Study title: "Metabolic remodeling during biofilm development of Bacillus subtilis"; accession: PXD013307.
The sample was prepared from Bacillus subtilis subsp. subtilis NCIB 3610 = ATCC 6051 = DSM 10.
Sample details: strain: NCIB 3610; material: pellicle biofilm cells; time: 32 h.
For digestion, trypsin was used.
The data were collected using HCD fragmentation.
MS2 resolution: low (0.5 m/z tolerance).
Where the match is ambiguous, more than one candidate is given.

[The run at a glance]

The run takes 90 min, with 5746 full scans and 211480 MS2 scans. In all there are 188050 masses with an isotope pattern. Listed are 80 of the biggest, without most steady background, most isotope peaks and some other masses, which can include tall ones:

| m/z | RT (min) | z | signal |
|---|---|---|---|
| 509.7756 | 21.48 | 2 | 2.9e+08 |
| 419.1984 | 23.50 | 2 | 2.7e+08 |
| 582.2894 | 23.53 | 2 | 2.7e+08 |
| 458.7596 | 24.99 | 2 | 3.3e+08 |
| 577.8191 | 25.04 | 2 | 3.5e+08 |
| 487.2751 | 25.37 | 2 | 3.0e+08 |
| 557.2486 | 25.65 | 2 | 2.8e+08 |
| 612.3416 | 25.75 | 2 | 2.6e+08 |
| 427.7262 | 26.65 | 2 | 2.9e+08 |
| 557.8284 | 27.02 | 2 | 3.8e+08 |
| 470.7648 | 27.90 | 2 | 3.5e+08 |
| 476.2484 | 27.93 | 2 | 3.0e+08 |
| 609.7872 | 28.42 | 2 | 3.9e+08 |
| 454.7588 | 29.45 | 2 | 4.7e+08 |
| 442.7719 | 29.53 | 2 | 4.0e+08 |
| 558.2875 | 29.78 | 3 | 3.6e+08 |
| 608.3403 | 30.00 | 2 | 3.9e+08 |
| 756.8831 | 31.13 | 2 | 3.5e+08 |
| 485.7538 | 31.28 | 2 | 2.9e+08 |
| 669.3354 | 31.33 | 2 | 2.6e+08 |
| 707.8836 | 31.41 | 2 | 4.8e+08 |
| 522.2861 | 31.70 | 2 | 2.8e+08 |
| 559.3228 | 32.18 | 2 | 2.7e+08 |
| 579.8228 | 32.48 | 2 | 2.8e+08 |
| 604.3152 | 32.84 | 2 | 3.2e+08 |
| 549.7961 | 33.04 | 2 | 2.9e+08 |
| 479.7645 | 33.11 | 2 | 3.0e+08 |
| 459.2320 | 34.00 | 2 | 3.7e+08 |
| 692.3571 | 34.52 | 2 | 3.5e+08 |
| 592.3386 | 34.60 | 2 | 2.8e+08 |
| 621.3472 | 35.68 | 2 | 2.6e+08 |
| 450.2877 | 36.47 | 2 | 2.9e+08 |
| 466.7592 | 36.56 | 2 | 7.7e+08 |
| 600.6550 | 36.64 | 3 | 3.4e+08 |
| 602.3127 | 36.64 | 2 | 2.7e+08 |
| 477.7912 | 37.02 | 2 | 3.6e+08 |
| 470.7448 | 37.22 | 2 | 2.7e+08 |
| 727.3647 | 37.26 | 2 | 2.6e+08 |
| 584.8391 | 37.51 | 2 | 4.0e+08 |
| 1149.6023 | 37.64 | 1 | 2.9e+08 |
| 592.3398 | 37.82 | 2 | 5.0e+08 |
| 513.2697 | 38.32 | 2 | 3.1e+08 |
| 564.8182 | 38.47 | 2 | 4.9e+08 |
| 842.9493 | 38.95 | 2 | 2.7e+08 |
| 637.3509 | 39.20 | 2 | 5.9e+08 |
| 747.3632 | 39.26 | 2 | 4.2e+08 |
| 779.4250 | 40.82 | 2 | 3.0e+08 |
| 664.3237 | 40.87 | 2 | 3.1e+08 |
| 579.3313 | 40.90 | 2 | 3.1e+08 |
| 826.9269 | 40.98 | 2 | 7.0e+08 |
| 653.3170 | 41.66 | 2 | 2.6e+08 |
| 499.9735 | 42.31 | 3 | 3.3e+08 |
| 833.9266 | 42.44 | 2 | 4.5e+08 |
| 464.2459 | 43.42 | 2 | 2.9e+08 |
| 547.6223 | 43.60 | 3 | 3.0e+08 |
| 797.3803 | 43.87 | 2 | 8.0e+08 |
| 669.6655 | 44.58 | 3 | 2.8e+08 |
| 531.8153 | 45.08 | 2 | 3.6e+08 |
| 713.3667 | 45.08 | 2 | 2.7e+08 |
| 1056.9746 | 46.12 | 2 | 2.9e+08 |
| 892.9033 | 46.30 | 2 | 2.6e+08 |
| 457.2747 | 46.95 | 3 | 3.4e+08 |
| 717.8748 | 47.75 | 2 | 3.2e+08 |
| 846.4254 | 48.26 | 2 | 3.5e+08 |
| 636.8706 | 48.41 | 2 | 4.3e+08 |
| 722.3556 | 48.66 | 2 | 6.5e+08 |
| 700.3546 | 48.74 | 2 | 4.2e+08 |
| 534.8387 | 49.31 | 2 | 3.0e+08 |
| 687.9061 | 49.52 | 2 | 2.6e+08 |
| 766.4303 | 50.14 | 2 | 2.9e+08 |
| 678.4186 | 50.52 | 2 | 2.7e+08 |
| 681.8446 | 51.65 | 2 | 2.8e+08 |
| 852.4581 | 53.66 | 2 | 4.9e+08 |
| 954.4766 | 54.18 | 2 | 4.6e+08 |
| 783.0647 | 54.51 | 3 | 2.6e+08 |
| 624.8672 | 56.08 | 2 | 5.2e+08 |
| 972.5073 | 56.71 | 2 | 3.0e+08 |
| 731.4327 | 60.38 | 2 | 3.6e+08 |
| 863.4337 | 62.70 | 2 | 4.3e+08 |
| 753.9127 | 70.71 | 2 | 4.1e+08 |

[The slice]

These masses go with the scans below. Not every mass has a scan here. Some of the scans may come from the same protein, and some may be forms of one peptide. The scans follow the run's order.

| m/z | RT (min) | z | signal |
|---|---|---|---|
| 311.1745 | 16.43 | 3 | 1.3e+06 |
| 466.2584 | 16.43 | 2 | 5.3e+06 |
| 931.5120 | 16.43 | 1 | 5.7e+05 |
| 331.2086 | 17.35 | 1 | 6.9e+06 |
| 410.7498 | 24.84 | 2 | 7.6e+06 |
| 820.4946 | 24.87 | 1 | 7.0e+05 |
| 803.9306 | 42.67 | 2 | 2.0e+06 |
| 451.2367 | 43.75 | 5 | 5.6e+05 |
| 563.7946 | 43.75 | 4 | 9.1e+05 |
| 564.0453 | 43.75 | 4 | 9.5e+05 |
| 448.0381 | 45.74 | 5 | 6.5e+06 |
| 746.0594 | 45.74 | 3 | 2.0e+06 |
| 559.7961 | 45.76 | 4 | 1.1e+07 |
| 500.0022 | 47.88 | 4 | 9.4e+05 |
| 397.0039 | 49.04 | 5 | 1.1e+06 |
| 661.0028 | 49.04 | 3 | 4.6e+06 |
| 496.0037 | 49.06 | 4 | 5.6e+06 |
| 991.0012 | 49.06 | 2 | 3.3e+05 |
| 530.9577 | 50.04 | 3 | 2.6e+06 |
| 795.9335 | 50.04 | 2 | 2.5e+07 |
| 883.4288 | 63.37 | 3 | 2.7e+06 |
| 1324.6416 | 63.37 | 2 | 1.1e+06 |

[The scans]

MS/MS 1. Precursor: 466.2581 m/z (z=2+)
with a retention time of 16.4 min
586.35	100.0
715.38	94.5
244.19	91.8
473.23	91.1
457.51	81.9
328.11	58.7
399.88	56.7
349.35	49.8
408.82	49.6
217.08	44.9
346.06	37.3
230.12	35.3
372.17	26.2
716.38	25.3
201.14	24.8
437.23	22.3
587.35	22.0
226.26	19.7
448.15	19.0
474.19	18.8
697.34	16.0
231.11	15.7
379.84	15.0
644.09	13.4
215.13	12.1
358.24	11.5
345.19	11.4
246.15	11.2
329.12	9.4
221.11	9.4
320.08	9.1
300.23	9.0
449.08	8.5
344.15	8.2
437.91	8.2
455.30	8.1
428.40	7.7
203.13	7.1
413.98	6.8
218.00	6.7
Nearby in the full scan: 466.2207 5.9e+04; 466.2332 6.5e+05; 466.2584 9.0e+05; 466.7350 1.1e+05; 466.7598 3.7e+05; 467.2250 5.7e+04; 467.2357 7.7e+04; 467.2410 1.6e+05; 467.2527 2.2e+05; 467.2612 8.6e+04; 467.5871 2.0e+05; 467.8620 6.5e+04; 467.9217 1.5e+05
Peptide: DTEITKPK - 99%
Explained peaks:
b2	217.08
y2	244.19
b3-H2O	328.11
b3	346.06
y6^2	358.24
y3	372.17
y7^2	408.82
y4-H2O	455.30
prec-H2O^2	457.51
y4	473.23
y4 iso1	474.19
y5	586.35
y5 iso1	587.35
y6-H2O	697.34
y6	715.38
y6 iso1	716.38

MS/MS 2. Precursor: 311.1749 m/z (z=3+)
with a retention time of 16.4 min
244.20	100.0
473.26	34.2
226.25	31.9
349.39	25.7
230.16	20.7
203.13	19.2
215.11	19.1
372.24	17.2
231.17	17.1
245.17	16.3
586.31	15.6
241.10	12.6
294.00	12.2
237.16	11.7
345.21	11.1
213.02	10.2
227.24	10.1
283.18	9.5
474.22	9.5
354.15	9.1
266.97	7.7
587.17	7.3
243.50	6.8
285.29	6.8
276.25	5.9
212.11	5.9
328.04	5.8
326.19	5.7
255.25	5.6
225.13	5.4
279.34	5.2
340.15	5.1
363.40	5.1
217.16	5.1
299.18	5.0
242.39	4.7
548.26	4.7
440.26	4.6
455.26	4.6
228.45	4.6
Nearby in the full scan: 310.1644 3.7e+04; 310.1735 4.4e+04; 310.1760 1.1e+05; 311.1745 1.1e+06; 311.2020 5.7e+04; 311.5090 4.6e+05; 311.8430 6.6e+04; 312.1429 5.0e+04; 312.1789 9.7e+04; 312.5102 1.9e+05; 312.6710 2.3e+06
The same neutral mass as scan 1, at another charge and at about the same time. The peaks in common include that scan's b2, y2, y3, y4 and y5.
Peptide: DTEITKPK - 99%
Explained peaks:
b2	217.16
y2-H2O	226.25
b4^2	230.16
y4^2	237.16
y2	244.20
y5^2	294.00
y3-H2O	354.15
y3	372.24
y4	473.26
y4 iso1	474.22
y5	586.31
y5 iso1	587.17

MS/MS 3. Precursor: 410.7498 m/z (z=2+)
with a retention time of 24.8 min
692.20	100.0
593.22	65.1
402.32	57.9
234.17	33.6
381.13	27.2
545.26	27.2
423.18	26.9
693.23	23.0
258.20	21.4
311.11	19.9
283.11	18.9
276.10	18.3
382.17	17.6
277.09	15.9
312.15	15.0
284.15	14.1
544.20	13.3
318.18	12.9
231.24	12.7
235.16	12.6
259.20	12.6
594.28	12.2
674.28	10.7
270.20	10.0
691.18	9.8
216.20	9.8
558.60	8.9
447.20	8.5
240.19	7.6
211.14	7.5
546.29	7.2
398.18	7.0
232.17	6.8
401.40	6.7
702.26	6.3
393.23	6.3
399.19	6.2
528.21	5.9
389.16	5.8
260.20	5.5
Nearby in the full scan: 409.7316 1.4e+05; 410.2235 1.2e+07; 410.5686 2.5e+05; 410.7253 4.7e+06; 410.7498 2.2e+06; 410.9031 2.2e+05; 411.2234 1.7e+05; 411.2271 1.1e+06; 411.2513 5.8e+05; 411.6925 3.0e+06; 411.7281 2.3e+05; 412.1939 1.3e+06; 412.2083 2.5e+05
Peptide: KVGLFEK - 98%
Explained peaks:
b2-NH3	211.14
y2	276.10
b4-NH3	381.13
b4	398.18
y3	423.18
b5-NH3	528.21
b5	545.26
b5 iso1	546.29
y5	593.22
y5 iso1	594.28
b6	674.28
y6	692.20
y6 iso1	693.23

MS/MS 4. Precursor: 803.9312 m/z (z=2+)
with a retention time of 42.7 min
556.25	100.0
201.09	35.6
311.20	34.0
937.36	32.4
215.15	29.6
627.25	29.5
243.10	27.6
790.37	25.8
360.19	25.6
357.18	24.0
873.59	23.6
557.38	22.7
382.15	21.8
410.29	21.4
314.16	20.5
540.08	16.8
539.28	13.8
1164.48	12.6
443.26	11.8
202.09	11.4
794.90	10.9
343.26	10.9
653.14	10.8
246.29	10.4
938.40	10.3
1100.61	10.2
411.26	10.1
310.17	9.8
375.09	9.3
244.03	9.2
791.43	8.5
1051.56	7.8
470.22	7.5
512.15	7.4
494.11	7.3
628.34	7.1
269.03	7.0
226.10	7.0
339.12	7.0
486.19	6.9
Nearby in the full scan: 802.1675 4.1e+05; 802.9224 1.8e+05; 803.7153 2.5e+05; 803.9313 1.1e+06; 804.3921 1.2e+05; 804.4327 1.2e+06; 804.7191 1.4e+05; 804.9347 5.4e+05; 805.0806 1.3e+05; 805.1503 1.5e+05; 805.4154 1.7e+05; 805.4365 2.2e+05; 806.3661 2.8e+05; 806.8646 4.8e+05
Peptide: TVLENIM[Oxidation]YAPVNVK - 99%
Explained peaks:
b2	201.09
y2	246.29
b3	314.16
y3-NH3	343.26
y3	360.19
b4	443.26
b5-H2O or y5-NH3	539.28
b5-NH3	540.08
y5	556.25
y6	627.25
y6 iso1	628.34
b6-NH3	653.14
y7	790.37
y7 iso1	791.43
prec-H2O^2	794.90
y8	937.36
y8 iso1	938.40
b9	1051.56
y10	1164.48

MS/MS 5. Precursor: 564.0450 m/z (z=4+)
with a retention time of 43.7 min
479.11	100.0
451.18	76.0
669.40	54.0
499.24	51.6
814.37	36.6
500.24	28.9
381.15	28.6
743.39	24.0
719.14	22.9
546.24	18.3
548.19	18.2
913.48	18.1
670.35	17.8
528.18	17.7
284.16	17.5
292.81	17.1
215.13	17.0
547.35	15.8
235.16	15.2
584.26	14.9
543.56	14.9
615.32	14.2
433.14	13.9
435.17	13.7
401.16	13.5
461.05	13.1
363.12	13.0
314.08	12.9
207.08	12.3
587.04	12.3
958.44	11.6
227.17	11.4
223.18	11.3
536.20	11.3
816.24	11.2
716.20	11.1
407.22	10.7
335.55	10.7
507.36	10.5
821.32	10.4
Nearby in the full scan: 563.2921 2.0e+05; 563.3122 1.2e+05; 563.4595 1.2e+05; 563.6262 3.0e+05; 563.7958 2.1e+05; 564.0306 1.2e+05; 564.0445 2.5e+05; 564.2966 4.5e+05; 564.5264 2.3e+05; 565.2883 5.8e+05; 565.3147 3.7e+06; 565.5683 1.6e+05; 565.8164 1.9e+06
Peptide: VRENIGM[Oxidation]VFQHFHLFPHK picked at isotope +1 - 65%; else VREN[Deamidated]IGM[Oxidation]VFQHFHLFPHK - 15%
Deamidation and a 13C precursor both add about 1 Da.
Explained peaks, assuming the first:
y2	284.16
y3	381.15
b4	499.24
y4	528.18
b6 or y10^2	669.40
y11^2	719.14

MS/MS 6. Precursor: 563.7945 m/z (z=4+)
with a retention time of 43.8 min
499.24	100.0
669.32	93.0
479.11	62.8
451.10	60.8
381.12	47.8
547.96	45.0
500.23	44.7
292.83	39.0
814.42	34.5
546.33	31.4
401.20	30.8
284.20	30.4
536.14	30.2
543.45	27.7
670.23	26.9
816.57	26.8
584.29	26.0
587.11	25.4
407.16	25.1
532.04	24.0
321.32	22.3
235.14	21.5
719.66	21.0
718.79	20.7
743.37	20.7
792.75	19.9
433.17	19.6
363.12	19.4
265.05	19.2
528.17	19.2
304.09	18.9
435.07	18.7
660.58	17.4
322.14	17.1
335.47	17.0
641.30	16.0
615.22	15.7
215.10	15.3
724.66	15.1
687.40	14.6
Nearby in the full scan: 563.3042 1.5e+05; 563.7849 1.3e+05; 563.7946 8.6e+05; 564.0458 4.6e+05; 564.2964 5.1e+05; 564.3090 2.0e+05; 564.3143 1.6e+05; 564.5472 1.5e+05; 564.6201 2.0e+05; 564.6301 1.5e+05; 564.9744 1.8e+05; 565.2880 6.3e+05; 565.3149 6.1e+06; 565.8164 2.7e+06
Peptide: VRENIGM[Oxidation]VFQHFHLFPHK - 99%
Explained peaks:
y2	284.20
y5^2	321.32
y3	381.12
b4	499.24
b4 iso1	500.23
y4	528.17
b9^2 or y8^2	532.04
y13^3	547.96
a5	584.29
y5	641.30
b6 or y10^2	669.32
y11^2 or y17^3	718.79

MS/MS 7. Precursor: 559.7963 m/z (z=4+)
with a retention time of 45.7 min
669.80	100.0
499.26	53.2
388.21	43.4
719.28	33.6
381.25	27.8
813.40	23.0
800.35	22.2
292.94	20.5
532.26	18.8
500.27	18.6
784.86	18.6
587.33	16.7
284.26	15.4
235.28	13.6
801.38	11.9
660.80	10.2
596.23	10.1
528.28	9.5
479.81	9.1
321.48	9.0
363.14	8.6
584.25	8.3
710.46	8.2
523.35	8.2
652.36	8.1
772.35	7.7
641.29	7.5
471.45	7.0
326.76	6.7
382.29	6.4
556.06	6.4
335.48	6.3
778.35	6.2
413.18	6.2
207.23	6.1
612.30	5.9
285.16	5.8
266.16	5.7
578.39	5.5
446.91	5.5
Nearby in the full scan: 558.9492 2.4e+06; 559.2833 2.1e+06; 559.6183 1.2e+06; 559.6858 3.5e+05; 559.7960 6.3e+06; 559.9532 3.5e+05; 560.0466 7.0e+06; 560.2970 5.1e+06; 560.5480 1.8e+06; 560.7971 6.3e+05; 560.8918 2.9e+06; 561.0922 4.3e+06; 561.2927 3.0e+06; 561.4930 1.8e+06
Compared with scan 6, the neutral mass is about 15.99 Da lighter. The peaks in common include that scan's b4, y2, y3, y4, y5 and y5^2.
Peptide: VRENIGMVFQHFHLFPHK - 99%
Explained peaks:
y2-H2O	266.16
y2	284.26
y5^2	321.48
y3-H2O	363.14
y3	381.25
y3 iso1	382.29
y11^3	479.81
b4	499.26
b4 iso1	500.27
y4	528.28
y9^2	596.23
b5	612.30
y5	641.29
b6-NH3	652.36
y10^2	669.80
y11^2	719.28
y6	778.35
y12^2	784.86
b7	800.35
b7 iso1	801.38
y13^2	813.40

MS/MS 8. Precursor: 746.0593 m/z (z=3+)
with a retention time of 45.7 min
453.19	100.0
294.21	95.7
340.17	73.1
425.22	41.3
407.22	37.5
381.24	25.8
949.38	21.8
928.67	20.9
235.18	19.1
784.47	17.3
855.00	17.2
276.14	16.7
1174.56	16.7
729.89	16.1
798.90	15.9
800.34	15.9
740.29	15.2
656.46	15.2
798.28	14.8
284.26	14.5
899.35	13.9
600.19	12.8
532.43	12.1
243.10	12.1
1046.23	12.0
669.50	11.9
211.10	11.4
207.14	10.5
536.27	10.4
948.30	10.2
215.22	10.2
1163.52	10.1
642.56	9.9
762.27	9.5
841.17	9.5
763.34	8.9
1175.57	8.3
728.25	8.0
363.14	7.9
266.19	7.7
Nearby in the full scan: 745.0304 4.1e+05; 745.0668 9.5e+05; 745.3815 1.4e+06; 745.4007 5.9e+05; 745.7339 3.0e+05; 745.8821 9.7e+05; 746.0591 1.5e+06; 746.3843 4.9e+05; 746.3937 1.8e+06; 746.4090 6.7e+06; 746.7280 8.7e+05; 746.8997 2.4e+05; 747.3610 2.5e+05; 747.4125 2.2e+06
The same neutral mass as scan 7, in a different charge state and at about the same time. Recurring here: that scan's b7, y2, y3 and y12^2.
Peptide: VRENIGMVFQHFHLFPHK - 99%
Explained peaks:
y2-H2O	266.19
y2	284.26
y3-H2O	363.14
y3	381.24
b11^2	656.46
y10^2 or b6	669.50
b12^2	729.89
prec-H2O^3	740.29
y12^2	784.47
b13^2	798.28
b7	800.34
b14^2	855.00
b8	899.35
b15^2	928.67
b10	1174.56
b10 iso1	1175.57

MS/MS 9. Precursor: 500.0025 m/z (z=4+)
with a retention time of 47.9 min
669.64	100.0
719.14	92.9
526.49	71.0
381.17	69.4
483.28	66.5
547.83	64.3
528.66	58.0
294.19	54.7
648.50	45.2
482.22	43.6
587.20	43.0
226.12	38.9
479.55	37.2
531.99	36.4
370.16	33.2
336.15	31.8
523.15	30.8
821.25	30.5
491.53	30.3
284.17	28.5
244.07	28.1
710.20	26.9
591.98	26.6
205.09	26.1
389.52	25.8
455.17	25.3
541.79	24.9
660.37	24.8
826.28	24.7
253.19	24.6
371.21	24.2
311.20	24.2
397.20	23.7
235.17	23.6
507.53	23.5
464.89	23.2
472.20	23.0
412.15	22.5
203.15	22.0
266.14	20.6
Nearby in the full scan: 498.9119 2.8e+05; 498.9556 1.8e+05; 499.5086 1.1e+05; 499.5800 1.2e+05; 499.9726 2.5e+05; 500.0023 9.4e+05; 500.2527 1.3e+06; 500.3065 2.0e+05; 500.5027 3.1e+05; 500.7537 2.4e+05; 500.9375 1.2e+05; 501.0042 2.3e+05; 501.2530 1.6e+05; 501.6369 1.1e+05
Against scan 6, the neutral mass is about 255.17 Da lighter. Shared peaks include scan 6's y2, y3 and y13^3. Moved by the same mass: scan 6's b4 to 244.07 (b2 here).
Peptide: ENIGM[Oxidation]VFQHFHLFPHK - 99%
Explained peaks:
b2-H2O	226.12
b2	244.07
y2-H2O	266.14
y2	284.17
y3	381.17
b4-NH3	397.20
y8^2	531.99
y13^3	547.83
b6	660.37
y10^2	669.64
y11^2	719.14
y13^2	821.25

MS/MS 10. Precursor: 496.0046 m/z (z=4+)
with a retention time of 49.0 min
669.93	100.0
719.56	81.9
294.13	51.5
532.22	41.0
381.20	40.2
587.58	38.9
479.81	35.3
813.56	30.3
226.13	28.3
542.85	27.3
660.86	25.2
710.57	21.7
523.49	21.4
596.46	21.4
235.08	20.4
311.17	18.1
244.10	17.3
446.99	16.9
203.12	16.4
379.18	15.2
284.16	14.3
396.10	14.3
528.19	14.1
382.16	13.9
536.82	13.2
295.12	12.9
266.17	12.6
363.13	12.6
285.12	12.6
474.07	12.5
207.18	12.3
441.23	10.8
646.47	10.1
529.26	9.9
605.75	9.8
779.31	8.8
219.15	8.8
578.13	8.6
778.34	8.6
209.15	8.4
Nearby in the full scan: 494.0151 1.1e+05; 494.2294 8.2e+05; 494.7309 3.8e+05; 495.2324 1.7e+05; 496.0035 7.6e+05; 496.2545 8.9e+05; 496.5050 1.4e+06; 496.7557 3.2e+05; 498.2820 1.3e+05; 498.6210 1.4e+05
Compared with scan 9, the neutral mass is about 15.99 Da lighter. Shared peaks include scan 9's b2, y2, y3 and y8^2.
Peptide: ENIGMVFQHFHLFPHK - 99%
Explained peaks:
b2-H2O	226.13
b2	244.10
y2-H2O	266.17
y2	284.16
y3-H2O	363.13
y3	381.20
y3 iso1	382.16
b4-H2O or b7^2	396.10
y11^3	479.81
y12^3 or y8-NH3^2	523.49
y4	528.19
y8^2	532.22
y6	778.34

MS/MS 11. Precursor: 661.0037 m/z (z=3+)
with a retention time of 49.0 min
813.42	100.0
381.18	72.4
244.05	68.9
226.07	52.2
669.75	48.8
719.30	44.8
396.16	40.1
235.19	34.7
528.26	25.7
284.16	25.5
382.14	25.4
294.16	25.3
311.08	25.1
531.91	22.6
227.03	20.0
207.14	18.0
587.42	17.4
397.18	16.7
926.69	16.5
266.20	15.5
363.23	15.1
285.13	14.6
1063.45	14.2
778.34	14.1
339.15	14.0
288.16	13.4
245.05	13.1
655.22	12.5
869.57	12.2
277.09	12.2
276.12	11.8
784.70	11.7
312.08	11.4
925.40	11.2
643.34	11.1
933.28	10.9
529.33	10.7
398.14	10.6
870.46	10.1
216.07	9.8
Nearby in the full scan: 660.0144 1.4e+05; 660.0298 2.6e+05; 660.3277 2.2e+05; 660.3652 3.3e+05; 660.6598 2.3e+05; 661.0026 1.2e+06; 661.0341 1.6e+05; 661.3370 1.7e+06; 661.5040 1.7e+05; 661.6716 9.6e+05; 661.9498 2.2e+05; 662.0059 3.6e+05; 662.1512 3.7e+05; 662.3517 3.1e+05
Same neutral mass as scan 10, in a different charge state and at about the same time. The peaks in common include scan 10's b2, y2, y3, y4, y6 and y8^2.
Peptide: ENIGMVFQHFHLFPHK - 99%
Explained peaks:
a2	216.07
b2-H2O	226.07
b2	244.05
y2-H2O	266.20
y2	284.16
b3-H2O	339.15
y3-H2O	363.23
y3	381.18
y3 iso1	382.14
b4-H2O or b7^2	396.16
y4	528.26
y4 iso1	529.33
y8^2	531.91
prec-H2O^3	655.22
y10^2	669.75
y11^2	719.30
y6	778.34
y12^2	784.70
y14^2	869.57
y7	925.40
y15^2	926.69

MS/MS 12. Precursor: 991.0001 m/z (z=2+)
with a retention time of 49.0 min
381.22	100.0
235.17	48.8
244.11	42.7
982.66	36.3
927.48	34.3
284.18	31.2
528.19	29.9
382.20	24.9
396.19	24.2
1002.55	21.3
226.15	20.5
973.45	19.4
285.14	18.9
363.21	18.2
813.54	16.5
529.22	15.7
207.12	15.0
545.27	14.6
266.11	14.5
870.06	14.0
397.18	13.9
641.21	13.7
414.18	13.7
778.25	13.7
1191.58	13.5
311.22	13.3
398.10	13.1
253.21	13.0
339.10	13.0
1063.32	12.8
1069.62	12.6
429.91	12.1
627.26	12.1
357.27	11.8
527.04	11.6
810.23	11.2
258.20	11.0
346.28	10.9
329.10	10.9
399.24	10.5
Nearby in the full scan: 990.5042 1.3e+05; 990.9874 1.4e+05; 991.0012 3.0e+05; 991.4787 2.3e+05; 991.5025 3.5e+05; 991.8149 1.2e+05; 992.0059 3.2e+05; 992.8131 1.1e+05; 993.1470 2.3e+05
Same neutral mass as scan 11, in a different charge state and at about the same time. Recurring here: that scan's b2, y2 and y3.
Peptide: ENIGMVFQHFHLFPHK - 99%
Explained peaks:
b2-H2O	226.15
b2	244.11
y2-H2O	266.11
y2	284.18
a3	329.10
b3-H2O	339.10
b3	357.27
y3-H2O	363.21
y3	381.22
y3 iso1	382.20
b4-H2O	396.19
b4	414.18
b5-NH3 or y4	528.19
b5	545.27
b6-NH3	627.26

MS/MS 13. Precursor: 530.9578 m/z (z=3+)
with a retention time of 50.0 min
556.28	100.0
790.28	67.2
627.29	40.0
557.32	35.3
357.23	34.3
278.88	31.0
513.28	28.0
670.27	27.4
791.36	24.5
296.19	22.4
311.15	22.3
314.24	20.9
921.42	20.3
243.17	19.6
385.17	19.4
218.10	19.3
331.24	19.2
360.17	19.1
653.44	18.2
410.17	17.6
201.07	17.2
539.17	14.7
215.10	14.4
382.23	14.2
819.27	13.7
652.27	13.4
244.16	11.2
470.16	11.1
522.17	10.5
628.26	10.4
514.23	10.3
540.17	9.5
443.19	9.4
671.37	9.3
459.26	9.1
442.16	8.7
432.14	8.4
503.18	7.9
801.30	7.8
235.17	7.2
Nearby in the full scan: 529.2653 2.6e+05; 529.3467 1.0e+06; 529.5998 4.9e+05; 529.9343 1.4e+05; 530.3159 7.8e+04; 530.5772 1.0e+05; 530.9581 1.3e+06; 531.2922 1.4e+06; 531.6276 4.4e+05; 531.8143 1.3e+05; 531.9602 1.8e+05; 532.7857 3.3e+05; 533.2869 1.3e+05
Against scan 4, this peptide measures about 16.00 Da lighter. Recurring here: that scan's b2, b4, y3, y5, y6 and y7. Shifted by that mass: that scan's y8 to 921.42.
Peptide: TVLENIMYAPVNVK - 99%
Explained peaks:
b2	201.07
y5^2	278.88
b3-H2O	296.19
b3 or y6^2	314.24
y3	360.17
y4-NH3	442.16
b4	443.19
y4	459.26
b5-H2O or y5-NH3	539.17
y5	556.28
y6	627.29
y6 iso1	628.26
b6-H2O	652.27
b6	670.27
b6 iso1	671.37
y7	790.28
y7 iso1	791.36
b7	801.30
y8	921.42

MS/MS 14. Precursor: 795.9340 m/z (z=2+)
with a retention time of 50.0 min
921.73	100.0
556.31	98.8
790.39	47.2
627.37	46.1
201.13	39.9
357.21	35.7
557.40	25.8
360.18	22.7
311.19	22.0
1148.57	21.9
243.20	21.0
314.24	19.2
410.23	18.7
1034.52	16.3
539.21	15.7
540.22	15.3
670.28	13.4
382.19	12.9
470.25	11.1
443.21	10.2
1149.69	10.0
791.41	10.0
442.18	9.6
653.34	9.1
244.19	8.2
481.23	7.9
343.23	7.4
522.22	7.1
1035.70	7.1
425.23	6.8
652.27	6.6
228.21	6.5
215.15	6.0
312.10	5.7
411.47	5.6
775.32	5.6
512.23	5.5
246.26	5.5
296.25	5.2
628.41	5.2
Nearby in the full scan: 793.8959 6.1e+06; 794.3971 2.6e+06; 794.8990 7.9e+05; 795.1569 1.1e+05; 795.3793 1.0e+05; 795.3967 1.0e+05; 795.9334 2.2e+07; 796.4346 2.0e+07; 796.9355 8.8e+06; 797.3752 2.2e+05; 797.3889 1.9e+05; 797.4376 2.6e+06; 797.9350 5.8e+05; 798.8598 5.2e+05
The same neutral mass as scan 13, at another charge and at about the same time. Shared peaks include scan 13's b2, b4, b6, y3, y5, y6 and y7.
Peptide: TVLENIMYAPVNVK - 99%
Explained peaks:
b2	201.13
y2-H2O	228.21
y2	246.26
b3-H2O	296.25
b3	314.24
y3-NH3	343.23
y3	360.18
b4-H2O	425.23
y4-NH3	442.18
b4	443.21
b5-H2O	539.21
y5	556.31
y6	627.37
y6 iso1	628.41
b6-H2O	652.27
b6-NH3	653.34
b6	670.28
y7	790.39
y7 iso1	791.41
y9	1034.52
y9 iso1	1035.70
y10	1148.57
y10 iso1	1149.69

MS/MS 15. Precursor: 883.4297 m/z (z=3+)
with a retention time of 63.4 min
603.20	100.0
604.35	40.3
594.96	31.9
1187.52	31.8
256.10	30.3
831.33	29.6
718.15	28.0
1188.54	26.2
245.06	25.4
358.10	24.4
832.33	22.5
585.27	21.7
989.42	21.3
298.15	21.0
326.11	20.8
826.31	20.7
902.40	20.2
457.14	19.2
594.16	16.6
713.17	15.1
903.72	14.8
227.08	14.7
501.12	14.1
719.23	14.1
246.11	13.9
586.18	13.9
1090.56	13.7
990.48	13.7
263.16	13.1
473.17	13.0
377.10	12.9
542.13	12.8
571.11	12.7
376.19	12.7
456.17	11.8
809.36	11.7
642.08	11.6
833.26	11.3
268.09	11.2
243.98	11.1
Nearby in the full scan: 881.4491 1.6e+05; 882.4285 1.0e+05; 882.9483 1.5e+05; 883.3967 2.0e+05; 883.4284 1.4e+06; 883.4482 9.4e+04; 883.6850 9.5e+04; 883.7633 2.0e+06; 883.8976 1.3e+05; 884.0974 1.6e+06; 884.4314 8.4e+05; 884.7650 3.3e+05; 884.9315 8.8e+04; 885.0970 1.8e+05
Peptide: ALAMNPDIMLFDEPTSALDPEMVK - 99%
Explained peaks:
y2	246.11
b3	256.10
y3	377.10
a5	473.17
b5	501.12
y5-H2O	585.27
y11^2	594.16
y5	603.20
y5 iso1	604.35
b7	713.17
y6	718.15
y6 iso1	719.23
b8-NH3	809.36
b8	826.31
y7	831.33
y8	902.40
y9	989.42
y9 iso1	990.48
y10	1090.56
y11	1187.52
y11 iso1	1188.54

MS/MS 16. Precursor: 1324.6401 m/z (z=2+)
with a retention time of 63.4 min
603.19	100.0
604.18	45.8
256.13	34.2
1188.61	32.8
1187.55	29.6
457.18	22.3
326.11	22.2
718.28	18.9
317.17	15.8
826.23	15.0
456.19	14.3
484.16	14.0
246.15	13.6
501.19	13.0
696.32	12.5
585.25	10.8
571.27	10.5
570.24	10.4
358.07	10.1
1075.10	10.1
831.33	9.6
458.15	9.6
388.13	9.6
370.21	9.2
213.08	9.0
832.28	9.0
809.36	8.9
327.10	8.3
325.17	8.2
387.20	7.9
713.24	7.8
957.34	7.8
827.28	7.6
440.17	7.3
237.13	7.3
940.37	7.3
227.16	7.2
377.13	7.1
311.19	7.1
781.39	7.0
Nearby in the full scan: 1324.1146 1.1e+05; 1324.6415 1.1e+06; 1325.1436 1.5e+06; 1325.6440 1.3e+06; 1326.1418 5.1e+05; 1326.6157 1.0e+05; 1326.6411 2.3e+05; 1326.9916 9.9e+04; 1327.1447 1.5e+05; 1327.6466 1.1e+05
Same neutral mass as scan 15, at another charge and at about the same time. Shared peaks include that scan's b7, b8, y2, y3, y5, y6, y7 and y11.
Peptide: ALAMNPDIMLFDEPTSALDPEMVK - 99%
Explained peaks:
y2	246.15
b3	256.13
y3	377.13
b4	387.20
b5-NH3	484.16
b5	501.19
a6	570.24
y5-H2O	585.25
y5	603.19
y5 iso1	604.18
b7-NH3	696.32
b7	713.24
y6	718.28
b8-NH3	809.36
b8	826.23
b8 iso1	827.28
y7	831.33
b9-NH3	940.37
b9	957.34
y11	1187.55

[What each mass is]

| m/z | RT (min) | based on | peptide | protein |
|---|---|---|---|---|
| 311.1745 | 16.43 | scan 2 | DTEITKPK | artM |
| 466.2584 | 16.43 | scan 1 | DTEITKPK | artM |
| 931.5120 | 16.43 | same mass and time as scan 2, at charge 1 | DTEITKPK | artM |
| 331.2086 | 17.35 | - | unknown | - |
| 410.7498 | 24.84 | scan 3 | KVGLFEK | artM |
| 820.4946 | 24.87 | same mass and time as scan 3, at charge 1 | KVGLFEK | artM |
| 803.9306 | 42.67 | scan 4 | TVLENIM[Oxidation]YAPVNVK | artM |
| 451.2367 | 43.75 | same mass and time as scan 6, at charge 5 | VRENIGM[Oxidation]VFQHFHLFPHK | artM |
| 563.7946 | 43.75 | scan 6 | VRENIGM[Oxidation]VFQHFHLFPHK | artM |
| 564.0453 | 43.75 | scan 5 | VRENIGM[Oxidation]VFQHFHLFPHK picked at isotope +1 (uncertain) | artM, if the peptide is right |
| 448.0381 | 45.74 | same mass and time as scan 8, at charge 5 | VRENIGMVFQHFHLFPHK | artM |
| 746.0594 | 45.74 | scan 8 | VRENIGMVFQHFHLFPHK | artM |
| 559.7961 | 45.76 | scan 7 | VRENIGMVFQHFHLFPHK | artM |
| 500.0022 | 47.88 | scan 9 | ENIGM[Oxidation]VFQHFHLFPHK | artM |
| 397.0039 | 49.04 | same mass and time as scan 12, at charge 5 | ENIGMVFQHFHLFPHK | artM |
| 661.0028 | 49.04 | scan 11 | ENIGMVFQHFHLFPHK | artM |
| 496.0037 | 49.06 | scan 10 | ENIGMVFQHFHLFPHK | artM |
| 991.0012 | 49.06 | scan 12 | ENIGMVFQHFHLFPHK | artM |
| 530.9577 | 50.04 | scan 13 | TVLENIMYAPVNVK | artM |
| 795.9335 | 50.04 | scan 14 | TVLENIMYAPVNVK | artM |
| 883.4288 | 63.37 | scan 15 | ALAMNPDIMLFDEPTSALDPEMVK | artM |
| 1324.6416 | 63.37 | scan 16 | ALAMNPDIMLFDEPTSALDPEMVK | artM |

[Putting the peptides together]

- Scans 1, 2, 3, 4, 6, 7, 8, 9, 10, 11, 12, 13, 14, 15 and 16: 6 peptides of Arginine transport ATP-binding protein ArtM (artM, P54537). These scans cover residues 62-69, 75-106, 123-129 and 150-173 of its 240 residues. Scan 5 may belong here too.